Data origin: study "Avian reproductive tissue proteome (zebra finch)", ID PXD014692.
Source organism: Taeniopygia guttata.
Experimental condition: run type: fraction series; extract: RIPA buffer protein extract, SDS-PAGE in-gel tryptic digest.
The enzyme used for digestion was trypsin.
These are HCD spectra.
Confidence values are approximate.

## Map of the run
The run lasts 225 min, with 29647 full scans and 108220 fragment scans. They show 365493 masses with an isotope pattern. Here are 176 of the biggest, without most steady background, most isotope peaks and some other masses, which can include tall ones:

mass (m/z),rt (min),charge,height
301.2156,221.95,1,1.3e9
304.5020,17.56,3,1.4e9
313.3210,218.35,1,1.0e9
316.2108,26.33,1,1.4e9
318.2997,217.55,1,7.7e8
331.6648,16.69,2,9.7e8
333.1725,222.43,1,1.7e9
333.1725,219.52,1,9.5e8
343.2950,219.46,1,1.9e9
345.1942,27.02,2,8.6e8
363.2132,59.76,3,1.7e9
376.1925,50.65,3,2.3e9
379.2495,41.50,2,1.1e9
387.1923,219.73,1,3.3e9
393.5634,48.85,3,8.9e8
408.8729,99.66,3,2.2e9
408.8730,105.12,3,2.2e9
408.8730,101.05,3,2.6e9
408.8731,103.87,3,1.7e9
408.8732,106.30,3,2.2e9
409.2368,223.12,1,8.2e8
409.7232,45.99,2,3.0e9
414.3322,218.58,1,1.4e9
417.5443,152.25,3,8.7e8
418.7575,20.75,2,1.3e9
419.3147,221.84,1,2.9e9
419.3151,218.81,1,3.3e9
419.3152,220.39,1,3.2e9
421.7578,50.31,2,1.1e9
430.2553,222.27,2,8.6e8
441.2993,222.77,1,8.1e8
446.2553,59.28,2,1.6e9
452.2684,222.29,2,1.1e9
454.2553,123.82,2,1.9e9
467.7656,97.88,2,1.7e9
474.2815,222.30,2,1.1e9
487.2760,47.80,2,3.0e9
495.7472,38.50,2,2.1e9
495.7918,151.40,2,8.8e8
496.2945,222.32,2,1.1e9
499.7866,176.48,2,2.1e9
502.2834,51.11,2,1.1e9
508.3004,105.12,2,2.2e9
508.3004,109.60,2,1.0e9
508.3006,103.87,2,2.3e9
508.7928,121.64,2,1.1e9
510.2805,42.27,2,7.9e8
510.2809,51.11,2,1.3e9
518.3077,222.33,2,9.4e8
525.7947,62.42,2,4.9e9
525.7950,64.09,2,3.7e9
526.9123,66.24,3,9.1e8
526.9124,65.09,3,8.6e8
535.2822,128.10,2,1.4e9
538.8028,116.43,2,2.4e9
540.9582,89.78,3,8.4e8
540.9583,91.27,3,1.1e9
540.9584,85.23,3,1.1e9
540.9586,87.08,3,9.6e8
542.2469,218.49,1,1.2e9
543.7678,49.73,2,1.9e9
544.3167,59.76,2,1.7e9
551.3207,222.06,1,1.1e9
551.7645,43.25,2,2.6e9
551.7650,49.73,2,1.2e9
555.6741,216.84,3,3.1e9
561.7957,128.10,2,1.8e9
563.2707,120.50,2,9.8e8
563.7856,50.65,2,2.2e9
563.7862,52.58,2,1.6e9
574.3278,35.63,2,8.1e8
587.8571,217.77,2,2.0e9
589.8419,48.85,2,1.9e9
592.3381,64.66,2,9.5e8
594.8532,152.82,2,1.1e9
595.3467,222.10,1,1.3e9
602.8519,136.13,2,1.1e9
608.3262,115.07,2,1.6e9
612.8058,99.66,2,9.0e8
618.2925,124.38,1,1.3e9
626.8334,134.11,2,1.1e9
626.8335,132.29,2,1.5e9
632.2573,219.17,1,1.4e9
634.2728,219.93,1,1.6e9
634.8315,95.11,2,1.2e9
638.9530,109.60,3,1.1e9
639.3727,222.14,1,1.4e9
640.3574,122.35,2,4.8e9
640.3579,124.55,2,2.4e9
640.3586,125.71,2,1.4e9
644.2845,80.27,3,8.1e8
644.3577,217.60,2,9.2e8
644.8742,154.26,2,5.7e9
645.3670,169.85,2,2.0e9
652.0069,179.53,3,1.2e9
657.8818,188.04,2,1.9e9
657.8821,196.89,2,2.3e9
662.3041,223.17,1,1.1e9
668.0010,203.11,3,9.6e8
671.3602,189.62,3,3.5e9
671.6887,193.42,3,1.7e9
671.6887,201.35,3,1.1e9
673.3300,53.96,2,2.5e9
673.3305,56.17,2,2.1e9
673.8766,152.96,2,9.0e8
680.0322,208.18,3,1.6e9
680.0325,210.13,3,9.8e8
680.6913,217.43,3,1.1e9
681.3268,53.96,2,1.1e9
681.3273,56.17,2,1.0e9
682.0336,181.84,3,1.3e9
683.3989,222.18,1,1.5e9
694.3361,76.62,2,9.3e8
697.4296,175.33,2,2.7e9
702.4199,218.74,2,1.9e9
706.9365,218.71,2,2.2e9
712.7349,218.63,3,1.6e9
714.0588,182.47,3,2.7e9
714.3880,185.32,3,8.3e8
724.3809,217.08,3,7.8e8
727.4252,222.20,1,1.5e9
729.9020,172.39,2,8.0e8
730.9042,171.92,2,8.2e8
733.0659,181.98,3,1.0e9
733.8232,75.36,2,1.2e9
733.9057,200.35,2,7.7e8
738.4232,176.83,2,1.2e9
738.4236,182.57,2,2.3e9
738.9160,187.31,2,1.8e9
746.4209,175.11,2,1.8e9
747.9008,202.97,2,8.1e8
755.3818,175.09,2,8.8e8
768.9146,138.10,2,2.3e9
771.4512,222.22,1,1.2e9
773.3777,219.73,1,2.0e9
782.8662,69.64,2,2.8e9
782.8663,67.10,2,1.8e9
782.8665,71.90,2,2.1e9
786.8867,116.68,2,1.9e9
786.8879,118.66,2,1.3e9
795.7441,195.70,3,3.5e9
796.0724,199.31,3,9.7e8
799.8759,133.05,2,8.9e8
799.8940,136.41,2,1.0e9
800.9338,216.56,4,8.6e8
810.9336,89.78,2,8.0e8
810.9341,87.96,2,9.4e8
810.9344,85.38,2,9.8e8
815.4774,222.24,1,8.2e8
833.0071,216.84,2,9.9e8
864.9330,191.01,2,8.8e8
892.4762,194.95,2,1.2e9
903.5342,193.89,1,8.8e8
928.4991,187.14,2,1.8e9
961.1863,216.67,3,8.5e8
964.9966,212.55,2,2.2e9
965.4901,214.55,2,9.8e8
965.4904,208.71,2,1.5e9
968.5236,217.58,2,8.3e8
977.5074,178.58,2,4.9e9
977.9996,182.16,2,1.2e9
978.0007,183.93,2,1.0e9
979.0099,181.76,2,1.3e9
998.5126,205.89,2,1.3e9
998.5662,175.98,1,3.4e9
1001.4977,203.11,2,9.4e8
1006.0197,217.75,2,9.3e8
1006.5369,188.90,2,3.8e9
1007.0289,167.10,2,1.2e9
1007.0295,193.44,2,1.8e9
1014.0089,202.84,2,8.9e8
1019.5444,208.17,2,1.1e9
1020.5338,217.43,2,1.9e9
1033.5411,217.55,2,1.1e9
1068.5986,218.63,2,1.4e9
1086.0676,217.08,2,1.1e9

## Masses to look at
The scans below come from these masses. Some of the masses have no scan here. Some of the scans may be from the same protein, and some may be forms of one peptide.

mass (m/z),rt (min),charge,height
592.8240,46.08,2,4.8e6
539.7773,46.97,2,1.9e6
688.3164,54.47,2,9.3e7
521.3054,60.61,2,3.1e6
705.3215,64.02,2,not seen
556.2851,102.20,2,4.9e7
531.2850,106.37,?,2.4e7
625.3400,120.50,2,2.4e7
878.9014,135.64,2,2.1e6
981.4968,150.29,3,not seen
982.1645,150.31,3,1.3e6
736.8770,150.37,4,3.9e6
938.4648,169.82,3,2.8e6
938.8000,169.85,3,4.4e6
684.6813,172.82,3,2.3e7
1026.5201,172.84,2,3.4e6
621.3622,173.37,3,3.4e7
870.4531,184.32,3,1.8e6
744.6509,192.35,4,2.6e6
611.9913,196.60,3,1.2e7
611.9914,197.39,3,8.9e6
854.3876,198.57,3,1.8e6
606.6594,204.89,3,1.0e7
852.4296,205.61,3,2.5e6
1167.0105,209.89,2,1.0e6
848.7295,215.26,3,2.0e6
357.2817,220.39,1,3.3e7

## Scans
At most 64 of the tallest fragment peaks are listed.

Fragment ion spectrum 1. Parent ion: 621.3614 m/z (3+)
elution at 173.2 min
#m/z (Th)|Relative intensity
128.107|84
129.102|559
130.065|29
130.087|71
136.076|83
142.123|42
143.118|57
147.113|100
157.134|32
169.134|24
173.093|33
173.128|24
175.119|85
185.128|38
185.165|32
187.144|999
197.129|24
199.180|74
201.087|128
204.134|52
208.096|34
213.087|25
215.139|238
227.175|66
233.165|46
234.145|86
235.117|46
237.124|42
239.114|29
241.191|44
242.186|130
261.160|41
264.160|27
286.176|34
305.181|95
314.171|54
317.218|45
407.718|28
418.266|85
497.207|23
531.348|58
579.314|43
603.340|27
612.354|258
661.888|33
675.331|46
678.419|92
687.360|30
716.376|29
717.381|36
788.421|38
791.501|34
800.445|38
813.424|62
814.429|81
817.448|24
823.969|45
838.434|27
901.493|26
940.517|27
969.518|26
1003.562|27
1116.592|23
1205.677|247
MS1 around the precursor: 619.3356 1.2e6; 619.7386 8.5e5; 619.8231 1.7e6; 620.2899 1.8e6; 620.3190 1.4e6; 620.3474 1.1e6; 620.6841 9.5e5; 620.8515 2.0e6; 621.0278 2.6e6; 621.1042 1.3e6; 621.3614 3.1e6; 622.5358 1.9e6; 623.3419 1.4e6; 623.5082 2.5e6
Top hit: TLAELKPDTTLFIIASK as its M+1 isotope (99%)
Protein: Glucose-6-phosphate isomerase (GPI, H0ZH17)
Peak identities: y1-H2O = 129.102, y1-NH3 = 130.087, y1 = 147.113, LA-CO internal = 157.134, AE-CO internal = 173.093, LA internal = 185.128, a2 = 187.144, b2-H2O = 197.129, II-CO internal = 199.180, AE internal = 201.087, PD internal = 213.087, b2 = 215.139, II internal = 227.175, LF-CO internal = 233.165, y2 = 234.145, LK internal = 242.186, LF internal = 261.160, b3 = 286.176, y3 = 305.181, LAE internal = 314.171, y4 = 418.266, y5 = 531.348, y11++ = 603.340, PDTTLF internal = 675.331, y6 = 678.419, y7 = 791.501, y15++ = 823.969, b9 = 969.518, y11 = 1205.677

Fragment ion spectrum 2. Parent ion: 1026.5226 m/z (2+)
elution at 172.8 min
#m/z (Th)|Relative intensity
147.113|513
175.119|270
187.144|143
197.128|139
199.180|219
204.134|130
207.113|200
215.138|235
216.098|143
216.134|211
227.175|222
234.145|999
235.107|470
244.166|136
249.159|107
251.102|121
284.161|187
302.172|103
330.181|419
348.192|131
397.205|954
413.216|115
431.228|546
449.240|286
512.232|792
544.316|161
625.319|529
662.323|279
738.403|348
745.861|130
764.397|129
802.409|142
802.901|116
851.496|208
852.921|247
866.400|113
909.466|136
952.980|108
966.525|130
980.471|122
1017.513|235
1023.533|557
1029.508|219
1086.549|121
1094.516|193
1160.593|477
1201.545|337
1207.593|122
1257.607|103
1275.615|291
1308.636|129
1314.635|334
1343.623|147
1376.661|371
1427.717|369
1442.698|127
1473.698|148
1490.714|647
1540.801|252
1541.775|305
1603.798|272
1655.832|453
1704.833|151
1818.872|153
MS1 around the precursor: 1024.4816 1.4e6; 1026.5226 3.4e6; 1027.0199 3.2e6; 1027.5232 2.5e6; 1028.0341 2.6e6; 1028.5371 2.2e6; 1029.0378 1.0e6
Top hit: FSLTLNTDHGDILLDYSK (99%)
Protein: Glucose-6-phosphate isomerase (GPI, H0ZH17)
Peak identities: y1 = 147.113, LT-CO internal = 187.144, LT-H2O internal = 197.128, IL-CO internal = 199.180, a2 = 207.113, LT internal = 215.138, NT internal = 216.098, y2-H2O = 216.134, IL internal = 227.175, y2 = 234.145, b2 = 235.107, YS internal = 251.102, SLT-H2O internal = 284.161, SLT internal = 302.172, b3-H2O = 330.181, b3 = 348.192, y3 = 397.205, b4-H2O = 431.228, b4 = 449.240, y4 = 512.232, b5-H2O = 544.316, y5 = 625.319, y6 = 738.403, y13++ = 745.861, y14++ = 802.409, y7 = 851.496, y15++ = 852.921, y16++ = 909.466, y17++ = 952.980, y8 = 966.525, parent-H2O++ = 1017.513, y9 = 1023.533, b9 = 1029.508, y10 = 1160.593, b11 = 1201.545, y11-H2O = 1257.607, y11 = 1275.615, b12 = 1314.635, y12 = 1376.661, b13 = 1427.717, y13-NH3 = 1473.698, y13 = 1490.714, b14 = 1540.801, y14 = 1603.798, b15 = 1655.832, y15 = 1704.833, b16 = 1818.872

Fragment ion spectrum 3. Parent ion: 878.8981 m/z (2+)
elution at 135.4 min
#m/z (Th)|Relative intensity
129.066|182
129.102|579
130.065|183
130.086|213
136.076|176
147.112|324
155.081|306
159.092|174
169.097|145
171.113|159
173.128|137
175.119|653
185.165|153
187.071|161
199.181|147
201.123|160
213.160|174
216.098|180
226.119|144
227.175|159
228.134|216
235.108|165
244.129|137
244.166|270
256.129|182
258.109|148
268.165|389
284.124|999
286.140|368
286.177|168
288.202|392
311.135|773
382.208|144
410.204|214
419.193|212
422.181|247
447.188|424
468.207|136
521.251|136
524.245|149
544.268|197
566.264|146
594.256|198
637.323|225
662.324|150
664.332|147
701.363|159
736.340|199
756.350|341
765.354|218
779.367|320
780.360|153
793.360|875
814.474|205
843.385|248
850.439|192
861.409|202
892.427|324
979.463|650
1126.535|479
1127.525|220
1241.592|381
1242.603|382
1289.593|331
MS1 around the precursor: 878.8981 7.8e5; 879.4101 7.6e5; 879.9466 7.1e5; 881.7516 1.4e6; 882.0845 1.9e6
Top hit: (+42.01)-AAPGEYFSVGSQVSC(+57.02)R (99%)
Protein: LSM12 homolog (LSM12, A0A674GKG6)
Peak identities: imm(Y) = 136.076, y1 = 175.119, APG internal = 226.119, SVG internal = 244.129, PGE internal = 284.124, y3 = 422.181, PGEY internal = 447.188, b5 = 468.207, y4 = 521.251, PGEYF internal = 594.256, y6 = 736.340, y7 = 793.360, y8 = 892.427, y9 = 979.463, y10 = 1126.535, y11 = 1289.593

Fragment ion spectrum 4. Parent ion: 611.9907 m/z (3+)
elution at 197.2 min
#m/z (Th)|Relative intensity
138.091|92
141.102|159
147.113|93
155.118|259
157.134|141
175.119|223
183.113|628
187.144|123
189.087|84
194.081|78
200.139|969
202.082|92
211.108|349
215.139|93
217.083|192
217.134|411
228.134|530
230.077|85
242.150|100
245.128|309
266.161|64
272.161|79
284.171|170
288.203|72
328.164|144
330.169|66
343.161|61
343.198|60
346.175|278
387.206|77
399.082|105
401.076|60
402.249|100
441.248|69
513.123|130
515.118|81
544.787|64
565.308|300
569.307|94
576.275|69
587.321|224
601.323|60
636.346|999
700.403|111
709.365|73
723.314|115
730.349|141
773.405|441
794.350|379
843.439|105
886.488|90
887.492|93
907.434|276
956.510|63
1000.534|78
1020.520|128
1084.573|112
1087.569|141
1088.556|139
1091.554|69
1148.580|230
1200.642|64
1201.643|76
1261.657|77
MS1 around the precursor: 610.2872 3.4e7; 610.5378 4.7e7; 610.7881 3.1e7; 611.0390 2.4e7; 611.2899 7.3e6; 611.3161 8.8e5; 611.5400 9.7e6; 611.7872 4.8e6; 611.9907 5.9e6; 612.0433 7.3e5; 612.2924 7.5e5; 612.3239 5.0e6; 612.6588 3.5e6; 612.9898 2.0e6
Top hit: LNPFTLGAIIAM(+15.99)YEHK (99%)
Protein: Glucose-6-phosphate isomerase (GPI, H0ZH17)
Peak identities: y1 = 147.113, a2 = 200.139, b2-NH3 = 211.108, b2 = 228.134, LGA internal = 242.150, y2-H2O = 266.161, TLG internal = 272.161, y2 = 284.171, PFT-H2O internal = 328.164, TLGA internal = 343.198, PFT internal = 346.175, y4 = 576.275, PFTLGA internal = 587.321, y5 = 723.314, y6-CH4SO = 730.349, y6 = 794.350, y7-CH4SO = 843.439, y7 = 907.434, y8 = 1020.520, y10-CH4SO = 1084.573, y9 = 1091.554, y10 = 1148.580, y11 = 1261.657

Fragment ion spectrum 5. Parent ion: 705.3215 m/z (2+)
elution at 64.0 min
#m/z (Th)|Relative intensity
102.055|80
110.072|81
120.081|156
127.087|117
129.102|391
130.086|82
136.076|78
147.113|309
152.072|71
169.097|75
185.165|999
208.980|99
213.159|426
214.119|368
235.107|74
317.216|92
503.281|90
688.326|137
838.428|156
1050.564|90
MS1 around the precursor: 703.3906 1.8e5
Top hit: not identified

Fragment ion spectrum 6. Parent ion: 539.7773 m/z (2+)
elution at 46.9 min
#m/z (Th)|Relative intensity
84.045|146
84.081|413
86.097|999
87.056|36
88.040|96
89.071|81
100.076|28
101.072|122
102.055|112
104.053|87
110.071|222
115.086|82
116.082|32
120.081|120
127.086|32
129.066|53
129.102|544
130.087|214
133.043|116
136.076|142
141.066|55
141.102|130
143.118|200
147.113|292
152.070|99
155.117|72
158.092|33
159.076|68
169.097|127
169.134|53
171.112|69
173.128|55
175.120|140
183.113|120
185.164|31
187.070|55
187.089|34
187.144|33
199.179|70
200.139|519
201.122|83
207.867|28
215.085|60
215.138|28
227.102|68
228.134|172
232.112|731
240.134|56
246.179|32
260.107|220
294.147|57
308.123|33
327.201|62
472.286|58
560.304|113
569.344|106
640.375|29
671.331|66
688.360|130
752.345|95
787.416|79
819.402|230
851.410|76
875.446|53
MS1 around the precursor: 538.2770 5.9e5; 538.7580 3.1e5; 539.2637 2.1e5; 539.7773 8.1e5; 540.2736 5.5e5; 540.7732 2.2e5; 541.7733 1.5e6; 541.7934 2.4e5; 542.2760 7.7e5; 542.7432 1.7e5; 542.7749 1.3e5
Top hit: NLVTEEVM(+15.99)K (95%)
Protein: Glucose-6-phosphate isomerase (GPI, H0ZH17)
Peak identities: imm(E-H2O) = 84.045, imm(K-NH3) = 84.081, imm(L/I) = 86.097, a1 = 87.056, imm(E) = 102.055, imm(M) = 104.053, y1-H2O = 129.102, y1-NH3 = 130.087, y1 = 147.113, a2 = 200.139, b2 = 228.134, y2 = 294.147, b3 = 327.201, y6 = 752.345, y7-CH4SO = 787.416, y7 = 851.410

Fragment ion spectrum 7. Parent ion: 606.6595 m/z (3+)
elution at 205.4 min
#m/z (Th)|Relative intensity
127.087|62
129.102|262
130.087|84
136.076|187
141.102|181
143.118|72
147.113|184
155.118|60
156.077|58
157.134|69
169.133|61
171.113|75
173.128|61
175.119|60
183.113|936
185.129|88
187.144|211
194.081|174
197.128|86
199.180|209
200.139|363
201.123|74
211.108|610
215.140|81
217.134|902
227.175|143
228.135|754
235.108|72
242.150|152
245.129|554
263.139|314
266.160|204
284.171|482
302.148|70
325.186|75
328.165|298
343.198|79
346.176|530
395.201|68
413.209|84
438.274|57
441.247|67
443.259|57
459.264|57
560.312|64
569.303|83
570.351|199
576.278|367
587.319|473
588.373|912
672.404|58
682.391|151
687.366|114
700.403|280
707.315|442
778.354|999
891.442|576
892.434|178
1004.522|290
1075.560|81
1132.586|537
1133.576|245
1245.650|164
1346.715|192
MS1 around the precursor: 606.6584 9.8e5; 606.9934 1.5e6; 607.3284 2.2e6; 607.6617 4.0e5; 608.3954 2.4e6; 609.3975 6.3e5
Compared with scan 4, this peptide measures about 15.99 Da lighter. The peaks in common include scan 4's b2, y1, y2 and y4. Shifted by that mass: scan 4's y5 to 707.315, y6 to 778.354, y7 to 891.442, y8 to 1004.522, y9 to 1075.560.
Top hit: LNPFTLGAIIAMYEHK (99%)
Protein: Glucose-6-phosphate isomerase (GPI, H0ZH17)
Peak identities: y1-H2O = 129.102, y1-NH3 = 130.087, imm(Y) = 136.076, LG-CO internal = 143.118, y1 = 147.113, AI-CO internal = 157.134, LG internal = 171.113, AI internal = 185.129, TL-CO internal = 187.144, TL-H2O internal = 197.128, II-CO internal = 199.180, a2 = 200.139, b2-NH3 = 211.108, TL internal = 215.140, PF-CO internal = 217.134, II internal = 227.175, b2 = 228.135, LGA internal = 242.150, PF internal = 245.129, y2-H2O = 266.160, y2 = 284.171, b3 = 325.186, PFT-H2O internal = 328.165, TLGA internal = 343.198, PFT internal = 346.176, y3-H2O = 395.201, y3 = 413.209, y4 = 576.278, PFTLGA internal = 587.319, y5 = 707.315, y6 = 778.354, y7 = 891.442, y8 = 1004.522, y9 = 1075.560, y10 = 1132.586, y11 = 1245.650, y12 = 1346.715

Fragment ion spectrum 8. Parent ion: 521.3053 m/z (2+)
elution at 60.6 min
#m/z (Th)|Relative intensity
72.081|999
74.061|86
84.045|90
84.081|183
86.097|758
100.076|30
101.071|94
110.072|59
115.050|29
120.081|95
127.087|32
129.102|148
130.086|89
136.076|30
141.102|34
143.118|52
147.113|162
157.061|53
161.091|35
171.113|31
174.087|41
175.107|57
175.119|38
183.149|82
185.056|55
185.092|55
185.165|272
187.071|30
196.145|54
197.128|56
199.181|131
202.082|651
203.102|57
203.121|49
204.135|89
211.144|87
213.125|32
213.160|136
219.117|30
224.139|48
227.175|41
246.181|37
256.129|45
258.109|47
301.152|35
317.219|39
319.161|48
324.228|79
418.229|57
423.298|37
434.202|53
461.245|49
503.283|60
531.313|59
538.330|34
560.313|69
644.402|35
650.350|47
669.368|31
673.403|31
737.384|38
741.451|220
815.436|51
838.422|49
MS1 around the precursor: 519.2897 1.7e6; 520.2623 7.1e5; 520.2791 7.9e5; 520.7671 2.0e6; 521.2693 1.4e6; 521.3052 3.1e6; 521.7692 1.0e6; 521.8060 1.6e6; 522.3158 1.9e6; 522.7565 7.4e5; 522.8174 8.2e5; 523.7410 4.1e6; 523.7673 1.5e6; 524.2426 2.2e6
Top hit: SNVPILVDGK (90%)
Protein: Glucose-6-phosphate isomerase (GPI, H0ZH17)
Peak identities: imm(V) = 72.081, imm(K-NH3) = 84.081, imm(L/I) = 86.097, y1-H2O = 129.102, y1-NH3 = 130.086, y1 = 147.113, a2 = 174.087, PI-CO internal = 183.149, b2-NH3 = 185.056, LV-CO internal = 185.165, VP internal = 197.128, IL-CO internal = 199.181, b2 = 202.082, y2 = 204.135, PI internal = 211.144, LV internal = 213.160, IL internal = 227.175, b3 = 301.152, y3 = 319.161, PIL internal = 324.228, y4 = 418.229, VPIL internal = 423.298, y5 = 531.313, y6 = 644.402, y7 = 741.451

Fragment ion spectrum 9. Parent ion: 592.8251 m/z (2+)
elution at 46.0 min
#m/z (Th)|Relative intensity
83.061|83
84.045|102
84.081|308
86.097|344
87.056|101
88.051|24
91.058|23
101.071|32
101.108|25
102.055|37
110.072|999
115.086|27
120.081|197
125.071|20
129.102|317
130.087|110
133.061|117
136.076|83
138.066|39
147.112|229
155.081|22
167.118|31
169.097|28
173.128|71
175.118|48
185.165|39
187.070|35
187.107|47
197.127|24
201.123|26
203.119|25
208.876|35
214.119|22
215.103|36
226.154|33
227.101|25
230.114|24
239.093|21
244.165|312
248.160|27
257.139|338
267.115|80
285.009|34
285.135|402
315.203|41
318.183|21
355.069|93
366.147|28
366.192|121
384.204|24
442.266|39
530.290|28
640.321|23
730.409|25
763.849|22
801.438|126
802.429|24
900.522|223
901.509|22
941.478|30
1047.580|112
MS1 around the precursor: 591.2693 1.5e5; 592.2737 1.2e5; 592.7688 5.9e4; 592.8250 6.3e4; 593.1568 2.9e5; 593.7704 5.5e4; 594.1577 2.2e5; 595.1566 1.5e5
Top hit: HFVALSTNAPK (99%)
Protein: Glucose-6-phosphate isomerase (GPI, H0ZH17)
Peak identities: imm(K-NH3) = 84.081, imm(L/I) = 86.097, imm(N) = 87.056, imm(K) = 101.108, imm(H) = 110.072, imm(F) = 120.081, y1-H2O = 129.102, y1-NH3 = 130.087, y1 = 147.112, AP internal = 169.097, LS-CO internal = 173.128, LS internal = 201.123, y2-H2O = 226.154, y2 = 244.165, a2 = 257.139, b2 = 285.135, y3 = 315.203, FVA internal = 318.183, b3-H2O = 366.192, b3 = 384.204, y5 = 530.290, y7 = 730.409, y8 = 801.438, y9 = 900.522, b9 = 941.478, y10 = 1047.580

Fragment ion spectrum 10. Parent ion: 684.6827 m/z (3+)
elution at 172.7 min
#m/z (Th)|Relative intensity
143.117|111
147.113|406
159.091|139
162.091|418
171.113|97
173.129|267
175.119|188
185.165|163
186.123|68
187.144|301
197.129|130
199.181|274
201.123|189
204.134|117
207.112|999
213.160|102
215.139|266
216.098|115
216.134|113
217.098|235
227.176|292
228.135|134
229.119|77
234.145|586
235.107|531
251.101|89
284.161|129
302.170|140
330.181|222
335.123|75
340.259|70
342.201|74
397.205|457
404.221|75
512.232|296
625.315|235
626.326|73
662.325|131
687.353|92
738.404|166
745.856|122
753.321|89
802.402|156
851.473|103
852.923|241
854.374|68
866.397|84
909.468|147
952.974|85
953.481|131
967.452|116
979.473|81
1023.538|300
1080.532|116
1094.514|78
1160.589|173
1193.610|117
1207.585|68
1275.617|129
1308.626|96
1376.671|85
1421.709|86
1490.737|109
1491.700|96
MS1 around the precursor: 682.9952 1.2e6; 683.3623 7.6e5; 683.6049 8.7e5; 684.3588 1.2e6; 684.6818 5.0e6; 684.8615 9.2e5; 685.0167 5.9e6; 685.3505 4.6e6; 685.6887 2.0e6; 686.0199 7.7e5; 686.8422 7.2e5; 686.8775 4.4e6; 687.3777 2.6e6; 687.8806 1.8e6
Same neutral mass as scan 2, at another charge and at about the same time. Shared peaks include that scan's y11, y12, y13, y13++, y14++, y15++, y16++ and y17++.
Top hit: FSLTLNTDHGDILLDYSK (99%)
Protein: Glucose-6-phosphate isomerase (GPI, H0ZH17)
Peak identities: y1 = 147.113, SL-CO internal = 173.129, LT-CO internal = 187.144, LT-H2O internal = 197.129, IL-CO internal = 199.181, SL internal = 201.123, a2 = 207.112, LT internal = 215.139, NT internal = 216.098, y2-H2O = 216.134, b2-H2O = 217.098, IL internal = 227.176, LN internal = 228.135, DI internal = 229.119, y2 = 234.145, b2 = 235.107, YS internal = 251.101, SLT-H2O internal = 284.161, SLT internal = 302.170, b3-H2O = 330.181, ILL internal = 340.259, DIL internal = 342.201, y3 = 397.205, y4 = 512.232, y5 = 625.315, y6 = 738.404, y13++ = 745.856, y14++ = 802.402, y7 = 851.473, y15++ = 852.923, y16++ = 909.468, y17++ = 952.974, b17++ = 953.481, y9 = 1023.538, y10 = 1160.589, y11 = 1275.617, y12 = 1376.671, y13 = 1490.737

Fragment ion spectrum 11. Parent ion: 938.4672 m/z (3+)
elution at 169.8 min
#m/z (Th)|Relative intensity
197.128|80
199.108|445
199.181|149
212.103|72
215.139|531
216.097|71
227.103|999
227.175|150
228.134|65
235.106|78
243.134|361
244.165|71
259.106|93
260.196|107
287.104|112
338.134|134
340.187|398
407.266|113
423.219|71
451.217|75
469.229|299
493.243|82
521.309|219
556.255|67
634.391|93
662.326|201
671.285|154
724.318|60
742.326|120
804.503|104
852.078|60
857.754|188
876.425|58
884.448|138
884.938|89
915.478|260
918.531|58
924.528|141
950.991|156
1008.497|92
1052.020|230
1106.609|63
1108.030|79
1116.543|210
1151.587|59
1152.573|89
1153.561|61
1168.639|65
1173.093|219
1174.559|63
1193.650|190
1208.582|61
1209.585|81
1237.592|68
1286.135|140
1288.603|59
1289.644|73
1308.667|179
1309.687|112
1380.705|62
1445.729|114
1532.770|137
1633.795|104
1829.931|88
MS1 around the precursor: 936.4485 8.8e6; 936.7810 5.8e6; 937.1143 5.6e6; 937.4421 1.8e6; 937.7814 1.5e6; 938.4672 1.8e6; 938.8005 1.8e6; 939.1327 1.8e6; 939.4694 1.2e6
Top hit: IEPELESDAPVTSHDSSTNGLINFIK (99%)
Protein: Glucose-6-phosphate isomerase (GPI, H0ZH17)
Peak identities: PV internal = 197.128, EP-CO internal = 199.108, LI-CO internal = 199.181, a2 = 215.139, TN internal = 216.097, EP internal = 227.103, LI internal = 227.175, IN internal = 228.134, b2 = 243.134, y2 = 260.196, b3 = 340.187, y3 = 407.266, b4-H2O = 451.217, b4 = 469.229, y4 = 521.309, y5 = 634.391, PELESD internal = 671.285, y7 = 804.503, y24+++ = 857.754, y17++ = 915.478, y8 = 918.531, y18++ = 950.991, y19++ = 1008.497, y20++ = 1052.020, y10 = 1106.609, y21-NH3++ = 1108.030, y21++ = 1116.543, y22++ = 1173.093, y11 = 1193.650, y23++ = 1237.592, y24++ = 1286.135, y12 = 1308.667, y13 = 1445.729, y14 = 1532.770, y15 = 1633.795, y17 = 1829.931

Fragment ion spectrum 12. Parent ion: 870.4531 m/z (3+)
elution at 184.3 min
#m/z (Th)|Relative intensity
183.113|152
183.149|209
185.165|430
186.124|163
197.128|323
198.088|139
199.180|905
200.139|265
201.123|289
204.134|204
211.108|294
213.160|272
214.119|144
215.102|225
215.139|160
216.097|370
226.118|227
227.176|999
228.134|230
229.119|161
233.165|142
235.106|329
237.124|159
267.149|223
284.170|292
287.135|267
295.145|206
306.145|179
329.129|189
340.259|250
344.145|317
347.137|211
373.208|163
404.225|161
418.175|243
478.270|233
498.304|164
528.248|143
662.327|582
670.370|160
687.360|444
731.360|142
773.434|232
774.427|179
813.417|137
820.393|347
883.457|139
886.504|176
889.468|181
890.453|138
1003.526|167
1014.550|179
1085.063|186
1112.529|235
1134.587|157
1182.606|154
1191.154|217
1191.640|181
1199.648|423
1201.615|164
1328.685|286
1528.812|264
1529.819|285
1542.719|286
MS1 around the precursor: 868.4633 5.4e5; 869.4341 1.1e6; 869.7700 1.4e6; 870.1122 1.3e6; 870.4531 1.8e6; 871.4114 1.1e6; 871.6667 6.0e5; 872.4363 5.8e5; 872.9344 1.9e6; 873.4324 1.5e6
Top hit: MSQAYAISAGVSLEGQQLFQTIHK as its M+2 isotope (90%)
Protein: LSM12 homolog (LSM12, A0A674GKG6)
Peak identities: y2-NH3 = 267.149, y2 = 284.170, b3-H2O = 329.129, b3 = 347.137, b4 = 418.175, y4 = 498.304, y6 = 773.434, y7 = 886.504, y10-NH3 = 1182.606, y10 = 1199.648, y11 = 1328.685, y13 = 1528.812, y13 M+1 = 1529.819

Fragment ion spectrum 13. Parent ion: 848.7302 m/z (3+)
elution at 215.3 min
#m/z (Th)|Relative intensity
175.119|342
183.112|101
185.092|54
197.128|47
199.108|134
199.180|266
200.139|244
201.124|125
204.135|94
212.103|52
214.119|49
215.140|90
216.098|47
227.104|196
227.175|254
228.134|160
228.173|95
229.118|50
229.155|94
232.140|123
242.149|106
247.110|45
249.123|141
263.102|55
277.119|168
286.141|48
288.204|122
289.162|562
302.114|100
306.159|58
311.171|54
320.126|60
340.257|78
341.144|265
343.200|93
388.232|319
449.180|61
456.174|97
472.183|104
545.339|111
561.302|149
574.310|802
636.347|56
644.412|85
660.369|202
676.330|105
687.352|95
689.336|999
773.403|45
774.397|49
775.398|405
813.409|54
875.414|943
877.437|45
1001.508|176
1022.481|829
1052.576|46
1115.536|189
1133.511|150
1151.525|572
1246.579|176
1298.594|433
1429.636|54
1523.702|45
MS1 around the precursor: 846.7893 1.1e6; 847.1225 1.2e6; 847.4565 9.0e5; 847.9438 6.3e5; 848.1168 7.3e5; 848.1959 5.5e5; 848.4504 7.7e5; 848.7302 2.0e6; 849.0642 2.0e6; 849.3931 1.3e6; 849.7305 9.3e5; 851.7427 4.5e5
Top hit: VKDFGIDPENMFEFWDWVGGR (99%)
Protein: Glucose-6-phosphate isomerase (GPI, H0ZH17)
Peak identities: y1 = 175.119, PE-CO internal = 199.108, ID-CO internal = 201.124, VGG internal = 214.119, PE internal = 227.104, b2 = 228.173, ID internal = 229.118, y2 = 232.140, FE-CO internal = 249.123, DF internal = 263.102, FE internal = 277.119, GID internal = 286.141, y3 = 289.162, WD internal = 302.114, DFG internal = 320.126, PEN internal = 341.144, b3 = 343.200, y4 = 388.232, FWD internal = 449.180, DPEN internal = 456.174, PENM internal = 472.183, y5 = 574.310, b6 = 660.369, y6 = 689.336, b7 = 775.398, y7 = 875.414, y8 = 1022.481, b10 = 1115.536, y9-H2O = 1133.511, y9 = 1151.525, b11 = 1246.579, y10 = 1298.594, y11 = 1429.636

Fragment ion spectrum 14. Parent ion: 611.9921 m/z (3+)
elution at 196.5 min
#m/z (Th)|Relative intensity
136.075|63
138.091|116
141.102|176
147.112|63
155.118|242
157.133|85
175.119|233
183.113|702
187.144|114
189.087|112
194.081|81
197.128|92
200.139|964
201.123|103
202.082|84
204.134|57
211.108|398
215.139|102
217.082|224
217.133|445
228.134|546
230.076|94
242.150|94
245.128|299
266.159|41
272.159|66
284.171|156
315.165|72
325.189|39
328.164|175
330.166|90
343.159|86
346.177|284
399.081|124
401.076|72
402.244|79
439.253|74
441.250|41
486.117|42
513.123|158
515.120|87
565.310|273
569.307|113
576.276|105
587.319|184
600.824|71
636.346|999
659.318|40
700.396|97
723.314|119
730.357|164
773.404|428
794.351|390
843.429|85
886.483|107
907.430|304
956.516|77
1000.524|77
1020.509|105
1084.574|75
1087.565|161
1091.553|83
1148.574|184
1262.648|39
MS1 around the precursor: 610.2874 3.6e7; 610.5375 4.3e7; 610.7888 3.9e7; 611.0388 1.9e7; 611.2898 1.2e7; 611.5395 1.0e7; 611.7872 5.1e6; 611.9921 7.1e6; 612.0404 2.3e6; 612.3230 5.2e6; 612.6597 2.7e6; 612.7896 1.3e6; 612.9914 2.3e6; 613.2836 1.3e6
Same precursor as scan 4. The peaks in common include that scan's y2, y4, y5, y6, y7, y8, y9 and y10.
Top hit: LNPFTLGAIIAM(+15.99)YEHK (99%)
Protein: Glucose-6-phosphate isomerase (GPI, H0ZH17)
Peak identities: imm(Y) = 136.075, y1 = 147.112, a2 = 200.139, b2-NH3 = 211.108, b2 = 228.134, LGA internal = 242.150, y2-H2O = 266.159, TLG internal = 272.159, y2 = 284.171, b3 = 325.189, PFT-H2O internal = 328.164, PFT internal = 346.177, y4 = 576.276, PFTLGA internal = 587.319, y5-CH4SO = 659.318, y5 = 723.314, y6 = 794.351, y7-CH4SO = 843.429, y7 = 907.430, y8-CH4SO = 956.516, y8 = 1020.509, y10-CH4SO = 1084.574, y9 = 1091.553, y10 = 1148.574

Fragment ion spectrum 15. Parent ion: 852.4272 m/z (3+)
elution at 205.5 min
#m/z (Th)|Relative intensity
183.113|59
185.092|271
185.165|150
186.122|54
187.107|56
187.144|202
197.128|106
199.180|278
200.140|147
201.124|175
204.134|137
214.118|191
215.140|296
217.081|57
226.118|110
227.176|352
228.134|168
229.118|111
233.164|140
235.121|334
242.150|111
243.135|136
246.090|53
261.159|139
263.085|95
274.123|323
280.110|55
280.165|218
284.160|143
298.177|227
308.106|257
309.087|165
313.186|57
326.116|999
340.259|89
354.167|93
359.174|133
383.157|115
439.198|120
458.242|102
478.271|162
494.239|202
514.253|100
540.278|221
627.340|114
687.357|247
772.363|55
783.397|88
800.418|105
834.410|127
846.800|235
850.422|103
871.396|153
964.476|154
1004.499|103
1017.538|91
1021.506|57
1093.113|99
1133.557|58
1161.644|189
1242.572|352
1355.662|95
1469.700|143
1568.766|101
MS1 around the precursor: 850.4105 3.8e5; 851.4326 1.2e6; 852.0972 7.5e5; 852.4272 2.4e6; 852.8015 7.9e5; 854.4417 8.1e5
Top hit: IFVQGVVWDIN(+0.98)SYDQWGVELGK as its M+2 isotope (20%); alternatively IFVQ(+0.98)GVVWDINSYDQWGVELGK as its M+2 isotope (10%)
Protein: Glucose-6-phosphate isomerase (GPI, H0ZH17), if the peptide is right
Peak identities, taking the likeliest candidate: y2-H2O = 186.122, y2-NH3 = 187.107, y2 = 204.134, a2 = 233.164, b2 = 261.159, b6-NH3 = 627.340

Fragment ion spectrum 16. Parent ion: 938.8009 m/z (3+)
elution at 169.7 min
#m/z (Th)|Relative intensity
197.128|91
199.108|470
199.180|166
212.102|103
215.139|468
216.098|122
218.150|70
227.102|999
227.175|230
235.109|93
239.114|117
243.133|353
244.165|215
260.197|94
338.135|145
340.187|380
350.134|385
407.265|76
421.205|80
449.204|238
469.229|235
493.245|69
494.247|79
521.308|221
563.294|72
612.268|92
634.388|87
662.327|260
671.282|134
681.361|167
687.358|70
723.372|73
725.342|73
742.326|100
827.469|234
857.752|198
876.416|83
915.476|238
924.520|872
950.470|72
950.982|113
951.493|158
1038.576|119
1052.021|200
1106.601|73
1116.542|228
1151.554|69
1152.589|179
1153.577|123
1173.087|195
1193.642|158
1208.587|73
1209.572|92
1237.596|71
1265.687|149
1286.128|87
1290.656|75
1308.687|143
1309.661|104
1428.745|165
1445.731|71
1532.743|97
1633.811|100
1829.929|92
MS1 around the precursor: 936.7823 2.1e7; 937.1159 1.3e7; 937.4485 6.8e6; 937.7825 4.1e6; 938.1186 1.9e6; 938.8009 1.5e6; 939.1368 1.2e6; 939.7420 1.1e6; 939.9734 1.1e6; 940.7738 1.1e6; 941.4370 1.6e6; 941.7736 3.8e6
Top hit: IEPELESDAPVTSHDSSTNGLINFIK as its M+1 isotope (99%)
Protein: Glucose-6-phosphate isomerase (GPI, H0ZH17)
Peak identities: a2 = 215.139, b2 = 243.133, y2 = 260.197, b3 = 340.187, y3 = 407.265, b4 = 469.229, y4 = 521.308, y5 = 634.388, PELESD internal = 671.282, y13++ = 723.372, y24+++ = 857.752, y17++ = 915.476, y18++ = 950.982, y20++ = 1052.021, y10 = 1106.601, y21++ = 1116.542, y22++ = 1173.087, y11 = 1193.642, y23++ = 1237.596, y24++ = 1286.128, y12-H2O = 1290.656, y12 = 1308.687, y13 = 1445.731, y14 = 1532.743, y15 = 1633.811, y17 = 1829.929

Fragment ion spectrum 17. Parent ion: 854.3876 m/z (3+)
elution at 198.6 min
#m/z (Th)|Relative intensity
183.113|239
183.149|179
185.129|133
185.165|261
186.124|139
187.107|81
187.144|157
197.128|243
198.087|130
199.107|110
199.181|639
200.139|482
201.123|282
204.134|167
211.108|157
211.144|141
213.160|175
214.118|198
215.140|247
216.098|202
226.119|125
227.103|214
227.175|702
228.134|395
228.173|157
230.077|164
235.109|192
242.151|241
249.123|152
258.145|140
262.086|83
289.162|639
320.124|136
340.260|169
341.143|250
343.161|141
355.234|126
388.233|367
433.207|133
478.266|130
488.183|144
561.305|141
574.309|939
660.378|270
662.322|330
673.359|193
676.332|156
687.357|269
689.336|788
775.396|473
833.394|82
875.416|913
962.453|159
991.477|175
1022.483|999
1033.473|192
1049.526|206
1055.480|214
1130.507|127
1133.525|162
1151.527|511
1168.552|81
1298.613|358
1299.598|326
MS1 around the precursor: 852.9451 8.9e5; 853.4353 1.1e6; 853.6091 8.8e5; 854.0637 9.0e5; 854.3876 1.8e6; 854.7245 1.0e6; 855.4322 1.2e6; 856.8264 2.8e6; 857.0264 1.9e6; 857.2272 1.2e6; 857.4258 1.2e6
Compared with scan 13, this peptide measures about 16.97 Da heavier. Shared peaks include that scan's b7, y3, y4, y5, y6, y7, y8 and y9.
Top hit: VKDFGIDPEN(+0.98)M(+15.99)FEFWDWVGGR (55%); alternatively VKDFGIDPENM(+15.99)FEFWDWVGGR as its M+1 isotope (30%)
Protein: Glucose-6-phosphate isomerase (GPI, H0ZH17)
Peak identities, taking the likeliest candidate: b2-NH3 = 211.144, VGG internal = 214.118, b2 = 228.173, y3 = 289.162, DFG internal = 320.124, y4 = 388.233, DFGI internal = 433.207, y5 = 574.309, b6 = 660.378, y6 = 689.336, b7 = 775.396, y7 = 875.416, y8 = 1022.483, y9-H2O = 1133.525, y9 = 1151.527

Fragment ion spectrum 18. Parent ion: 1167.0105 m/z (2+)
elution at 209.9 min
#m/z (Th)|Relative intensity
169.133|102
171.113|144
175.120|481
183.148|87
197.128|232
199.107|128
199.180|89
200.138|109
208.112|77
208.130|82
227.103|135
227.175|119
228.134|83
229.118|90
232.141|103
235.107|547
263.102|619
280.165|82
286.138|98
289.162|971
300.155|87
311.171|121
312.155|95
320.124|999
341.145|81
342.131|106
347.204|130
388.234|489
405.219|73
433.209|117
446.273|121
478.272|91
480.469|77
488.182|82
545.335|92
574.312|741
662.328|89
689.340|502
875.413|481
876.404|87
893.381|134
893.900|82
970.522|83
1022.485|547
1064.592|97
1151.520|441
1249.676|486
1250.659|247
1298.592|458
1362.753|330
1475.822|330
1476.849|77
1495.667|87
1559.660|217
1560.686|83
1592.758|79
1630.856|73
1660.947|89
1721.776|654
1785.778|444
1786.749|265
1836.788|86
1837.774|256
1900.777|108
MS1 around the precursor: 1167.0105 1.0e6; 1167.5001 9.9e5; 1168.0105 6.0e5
Relative to scan 13, the neutral mass is about 211.16 Da lighter. Shared peaks include scan 13's y3, y4, y5, y6, y7, y8, y9 and y10.
Top hit: DFGIDPENM(+15.99)FEFWDWVGGR (90%)
Protein: Glucose-6-phosphate isomerase (GPI, H0ZH17)
Peak identities: GI internal = 171.113, y1 = 175.120, PE-CO internal = 199.107, PE internal = 227.103, ID internal = 229.118, y2 = 232.141, a2 = 235.107, b2 = 263.102, GID internal = 286.138, y3 = 289.162, b3 = 320.124, PEN internal = 341.145, DPE internal = 342.131, y4 = 388.234, b4 = 433.209, PENM(+15.99) internal = 488.182, y5 = 574.312, y6 = 689.340, y7 = 875.413, y14++ = 893.381, y8 = 1022.485, y9 = 1151.520, y10 = 1298.592, y12-CH4SO = 1495.667, y12 = 1559.660, y14-CH4SO = 1721.776, y14 = 1785.778, y15-CH4SO = 1836.788, y15 = 1900.777

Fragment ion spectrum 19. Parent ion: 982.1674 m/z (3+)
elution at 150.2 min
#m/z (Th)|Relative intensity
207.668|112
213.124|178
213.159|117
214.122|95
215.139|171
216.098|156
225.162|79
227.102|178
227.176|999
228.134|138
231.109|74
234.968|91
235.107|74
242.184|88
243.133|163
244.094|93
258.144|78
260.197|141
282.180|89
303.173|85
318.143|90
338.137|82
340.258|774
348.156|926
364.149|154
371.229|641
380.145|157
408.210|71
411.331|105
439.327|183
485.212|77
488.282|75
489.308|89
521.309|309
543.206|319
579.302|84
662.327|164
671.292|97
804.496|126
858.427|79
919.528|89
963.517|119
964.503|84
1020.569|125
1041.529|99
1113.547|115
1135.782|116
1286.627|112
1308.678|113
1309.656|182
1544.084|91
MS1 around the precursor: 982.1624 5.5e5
Top hit: KIEPELESDAPVTSHDSSTN(+0.98)GLINFIK as its M+2 isotope (90%)
Protein: Glucose-6-phosphate isomerase (GPI, H0ZH17)
Peak identities: b2-NH3 = 225.162, b2 = 242.184, y2 = 260.197, b3 = 371.229, y4 = 521.309, PELESD internal = 671.292, y7 = 804.496, y16-H2O++ = 858.427, y8 = 919.528, y9 = 1020.569, b9 = 1041.529, y24++ = 1286.627, b12 = 1308.678, y12 = 1309.656

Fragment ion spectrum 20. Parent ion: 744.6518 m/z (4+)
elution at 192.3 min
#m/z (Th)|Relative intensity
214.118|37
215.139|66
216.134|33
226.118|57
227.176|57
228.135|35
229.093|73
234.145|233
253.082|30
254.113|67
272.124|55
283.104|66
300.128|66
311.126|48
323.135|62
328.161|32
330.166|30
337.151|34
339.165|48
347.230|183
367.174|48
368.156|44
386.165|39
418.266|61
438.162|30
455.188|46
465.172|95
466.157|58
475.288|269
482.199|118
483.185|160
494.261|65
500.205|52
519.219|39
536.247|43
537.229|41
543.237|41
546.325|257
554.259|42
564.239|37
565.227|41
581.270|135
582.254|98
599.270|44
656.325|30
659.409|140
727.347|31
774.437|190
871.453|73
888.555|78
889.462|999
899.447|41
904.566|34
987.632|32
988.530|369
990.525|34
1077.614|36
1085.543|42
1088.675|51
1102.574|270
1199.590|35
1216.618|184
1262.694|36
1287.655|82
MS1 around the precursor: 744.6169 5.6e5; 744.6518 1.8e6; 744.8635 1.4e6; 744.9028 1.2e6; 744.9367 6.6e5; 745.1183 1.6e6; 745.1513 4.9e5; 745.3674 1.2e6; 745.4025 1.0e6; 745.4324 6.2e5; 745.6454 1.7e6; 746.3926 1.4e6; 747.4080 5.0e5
Top hit: no peptide assigned

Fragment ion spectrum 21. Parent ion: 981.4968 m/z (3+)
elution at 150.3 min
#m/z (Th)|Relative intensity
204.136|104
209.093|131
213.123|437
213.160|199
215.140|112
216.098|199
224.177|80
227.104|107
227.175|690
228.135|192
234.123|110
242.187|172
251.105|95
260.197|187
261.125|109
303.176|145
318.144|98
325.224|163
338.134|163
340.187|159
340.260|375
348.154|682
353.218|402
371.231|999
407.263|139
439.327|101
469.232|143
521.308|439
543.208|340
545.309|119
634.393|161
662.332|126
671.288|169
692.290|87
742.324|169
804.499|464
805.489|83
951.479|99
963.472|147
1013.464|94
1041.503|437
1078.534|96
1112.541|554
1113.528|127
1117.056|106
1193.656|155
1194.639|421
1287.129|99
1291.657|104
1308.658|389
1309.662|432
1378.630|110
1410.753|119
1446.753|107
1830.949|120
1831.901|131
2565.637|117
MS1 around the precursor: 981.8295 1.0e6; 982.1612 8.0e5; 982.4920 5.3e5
Compared with scan 11, the neutral mass is about 129.09 Da heavier. Recurring here: scan 11's y2, y3, y4, y5 and y7.
Top hit: KIEPELESDAPVTSHDSSTN(+0.98)GLINFIK (95%)
Protein: Glucose-6-phosphate isomerase (GPI, H0ZH17)
Peak identities: y3++ = 204.136, EP-H2O internal = 209.093, b2-H2O = 224.177, EP internal = 227.104, LI internal = 227.175, IN internal = 228.135, b2 = 242.187, y2 = 260.197, IEP internal = 340.187, b3-H2O = 353.218, b3 = 371.231, y3 = 407.263, IEPE internal = 469.232, y4 = 521.308, y10-H2O++ = 545.309, y5 = 634.393, PELESD internal = 671.288, y7 = 804.499, y18++ = 951.479, b9 = 1041.503, b10 = 1112.541, y21++ = 1117.056, y11 = 1194.639, b12-NH3 = 1291.657, b12 = 1308.658, y12 = 1309.662, y17 = 1830.949

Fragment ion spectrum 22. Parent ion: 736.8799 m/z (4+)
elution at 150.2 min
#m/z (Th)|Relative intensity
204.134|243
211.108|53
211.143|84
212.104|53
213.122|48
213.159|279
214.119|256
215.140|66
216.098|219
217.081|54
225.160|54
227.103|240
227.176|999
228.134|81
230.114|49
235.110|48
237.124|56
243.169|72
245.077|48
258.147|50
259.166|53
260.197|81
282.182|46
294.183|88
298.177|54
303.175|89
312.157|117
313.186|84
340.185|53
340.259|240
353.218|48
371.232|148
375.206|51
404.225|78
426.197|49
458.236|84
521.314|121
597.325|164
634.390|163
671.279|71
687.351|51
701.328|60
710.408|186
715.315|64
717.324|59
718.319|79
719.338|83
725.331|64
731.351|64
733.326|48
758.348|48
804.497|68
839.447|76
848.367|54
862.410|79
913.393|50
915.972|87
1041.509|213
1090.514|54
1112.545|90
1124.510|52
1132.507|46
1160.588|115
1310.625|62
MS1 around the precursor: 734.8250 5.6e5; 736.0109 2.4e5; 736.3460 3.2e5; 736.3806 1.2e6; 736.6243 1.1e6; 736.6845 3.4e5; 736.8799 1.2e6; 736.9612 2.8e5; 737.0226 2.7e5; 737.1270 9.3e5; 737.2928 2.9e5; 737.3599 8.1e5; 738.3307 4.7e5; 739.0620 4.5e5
Top hit: KIEPELESDAPVTSHDSSTNGLINFIK as its M+3 isotope (55%); alternatively KIEPELESDAPVTSHDSSTN(+0.98)GLINFIK as its M+2 isotope (35%)
Protein: Glucose-6-phosphate isomerase (GPI, H0ZH17)
Peak identities, taking the likeliest candidate: y3++ = 204.134, b2-NH3 = 225.160, y2-NH3 = 243.169, y2 = 260.197, PVT internal = 298.177, IEP internal = 340.185, b3-H2O = 353.218, b3 = 371.232, y4 = 521.314, b5 = 597.325, y5 = 634.390, b6 = 710.408, y7 = 804.497, b7 = 839.447, b9 = 1041.509, b10 = 1112.545

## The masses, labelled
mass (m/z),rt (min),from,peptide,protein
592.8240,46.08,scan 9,HFVALSTNAPK,GPI
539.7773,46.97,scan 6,NLVTEEVM(+15.99)K,GPI
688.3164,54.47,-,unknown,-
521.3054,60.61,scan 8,SNVPILVDGK,GPI
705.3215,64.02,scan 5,unknown,-
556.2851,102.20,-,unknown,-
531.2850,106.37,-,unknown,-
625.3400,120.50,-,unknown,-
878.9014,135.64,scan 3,(+42.01)-AAPGEYFSVGSQVSC(+57.02)R,LSM12
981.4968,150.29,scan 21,KIEPELESDAPVTSHDSSTN(+0.98)GLINFIK,GPI
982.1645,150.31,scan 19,KIEPELESDAPVTSHDSSTN(+0.98)GLINFIK as its M+2 isotope,GPI
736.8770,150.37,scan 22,KIEPELESDAPVTSHDSSTNGLINFIK as its M+3 isotope (uncertain),GPI
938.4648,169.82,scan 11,IEPELESDAPVTSHDSSTNGLINFIK,GPI
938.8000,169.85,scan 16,IEPELESDAPVTSHDSSTNGLINFIK as its M+1 isotope,GPI
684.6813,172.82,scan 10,FSLTLNTDHGDILLDYSK,GPI
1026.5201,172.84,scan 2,FSLTLNTDHGDILLDYSK,GPI
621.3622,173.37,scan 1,TLAELKPDTTLFIIASK as its M+1 isotope,GPI
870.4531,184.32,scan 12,MSQAYAISAGVSLEGQQLFQTIHK as its M+2 isotope,LSM12
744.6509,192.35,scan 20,unknown,-
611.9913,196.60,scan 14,LNPFTLGAIIAM(+15.99)YEHK,GPI
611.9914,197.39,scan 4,LNPFTLGAIIAM(+15.99)YEHK,GPI
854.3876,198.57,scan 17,VKDFGIDPEN(+0.98)M(+15.99)FEFWDWVGGR (uncertain),GPI
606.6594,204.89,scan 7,LNPFTLGAIIAMYEHK,GPI
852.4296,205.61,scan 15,IFVQGVVWDIN(+0.98)SYDQWGVELGK as its M+2 isotope (only a guess),"GPI, if the peptide is right"
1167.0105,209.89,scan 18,DFGIDPENM(+15.99)FEFWDWVGGR,GPI
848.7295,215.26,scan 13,VKDFGIDPENMFEFWDWVGGR,GPI
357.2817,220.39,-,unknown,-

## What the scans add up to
- Scans 1, 2, 4, 6, 7, 8, 9, 10, 11, 13, 14, 16, 17, 18, 19, 21 and 22: 10 peptides of Glucose-6-phosphate isomerase (GPI, H0ZH17). These scans cover residues 280-306, 347-356, 435-451, 482-513, 722-737 and 764-790 of its 794 residues. Scan 15 may belong here too.
- Scans 3 and 12: 2 peptides of LSM12 homolog (LSM12, A0A674GKG6). These scans cover residues 2-17 and 98-121 of its 322 residues.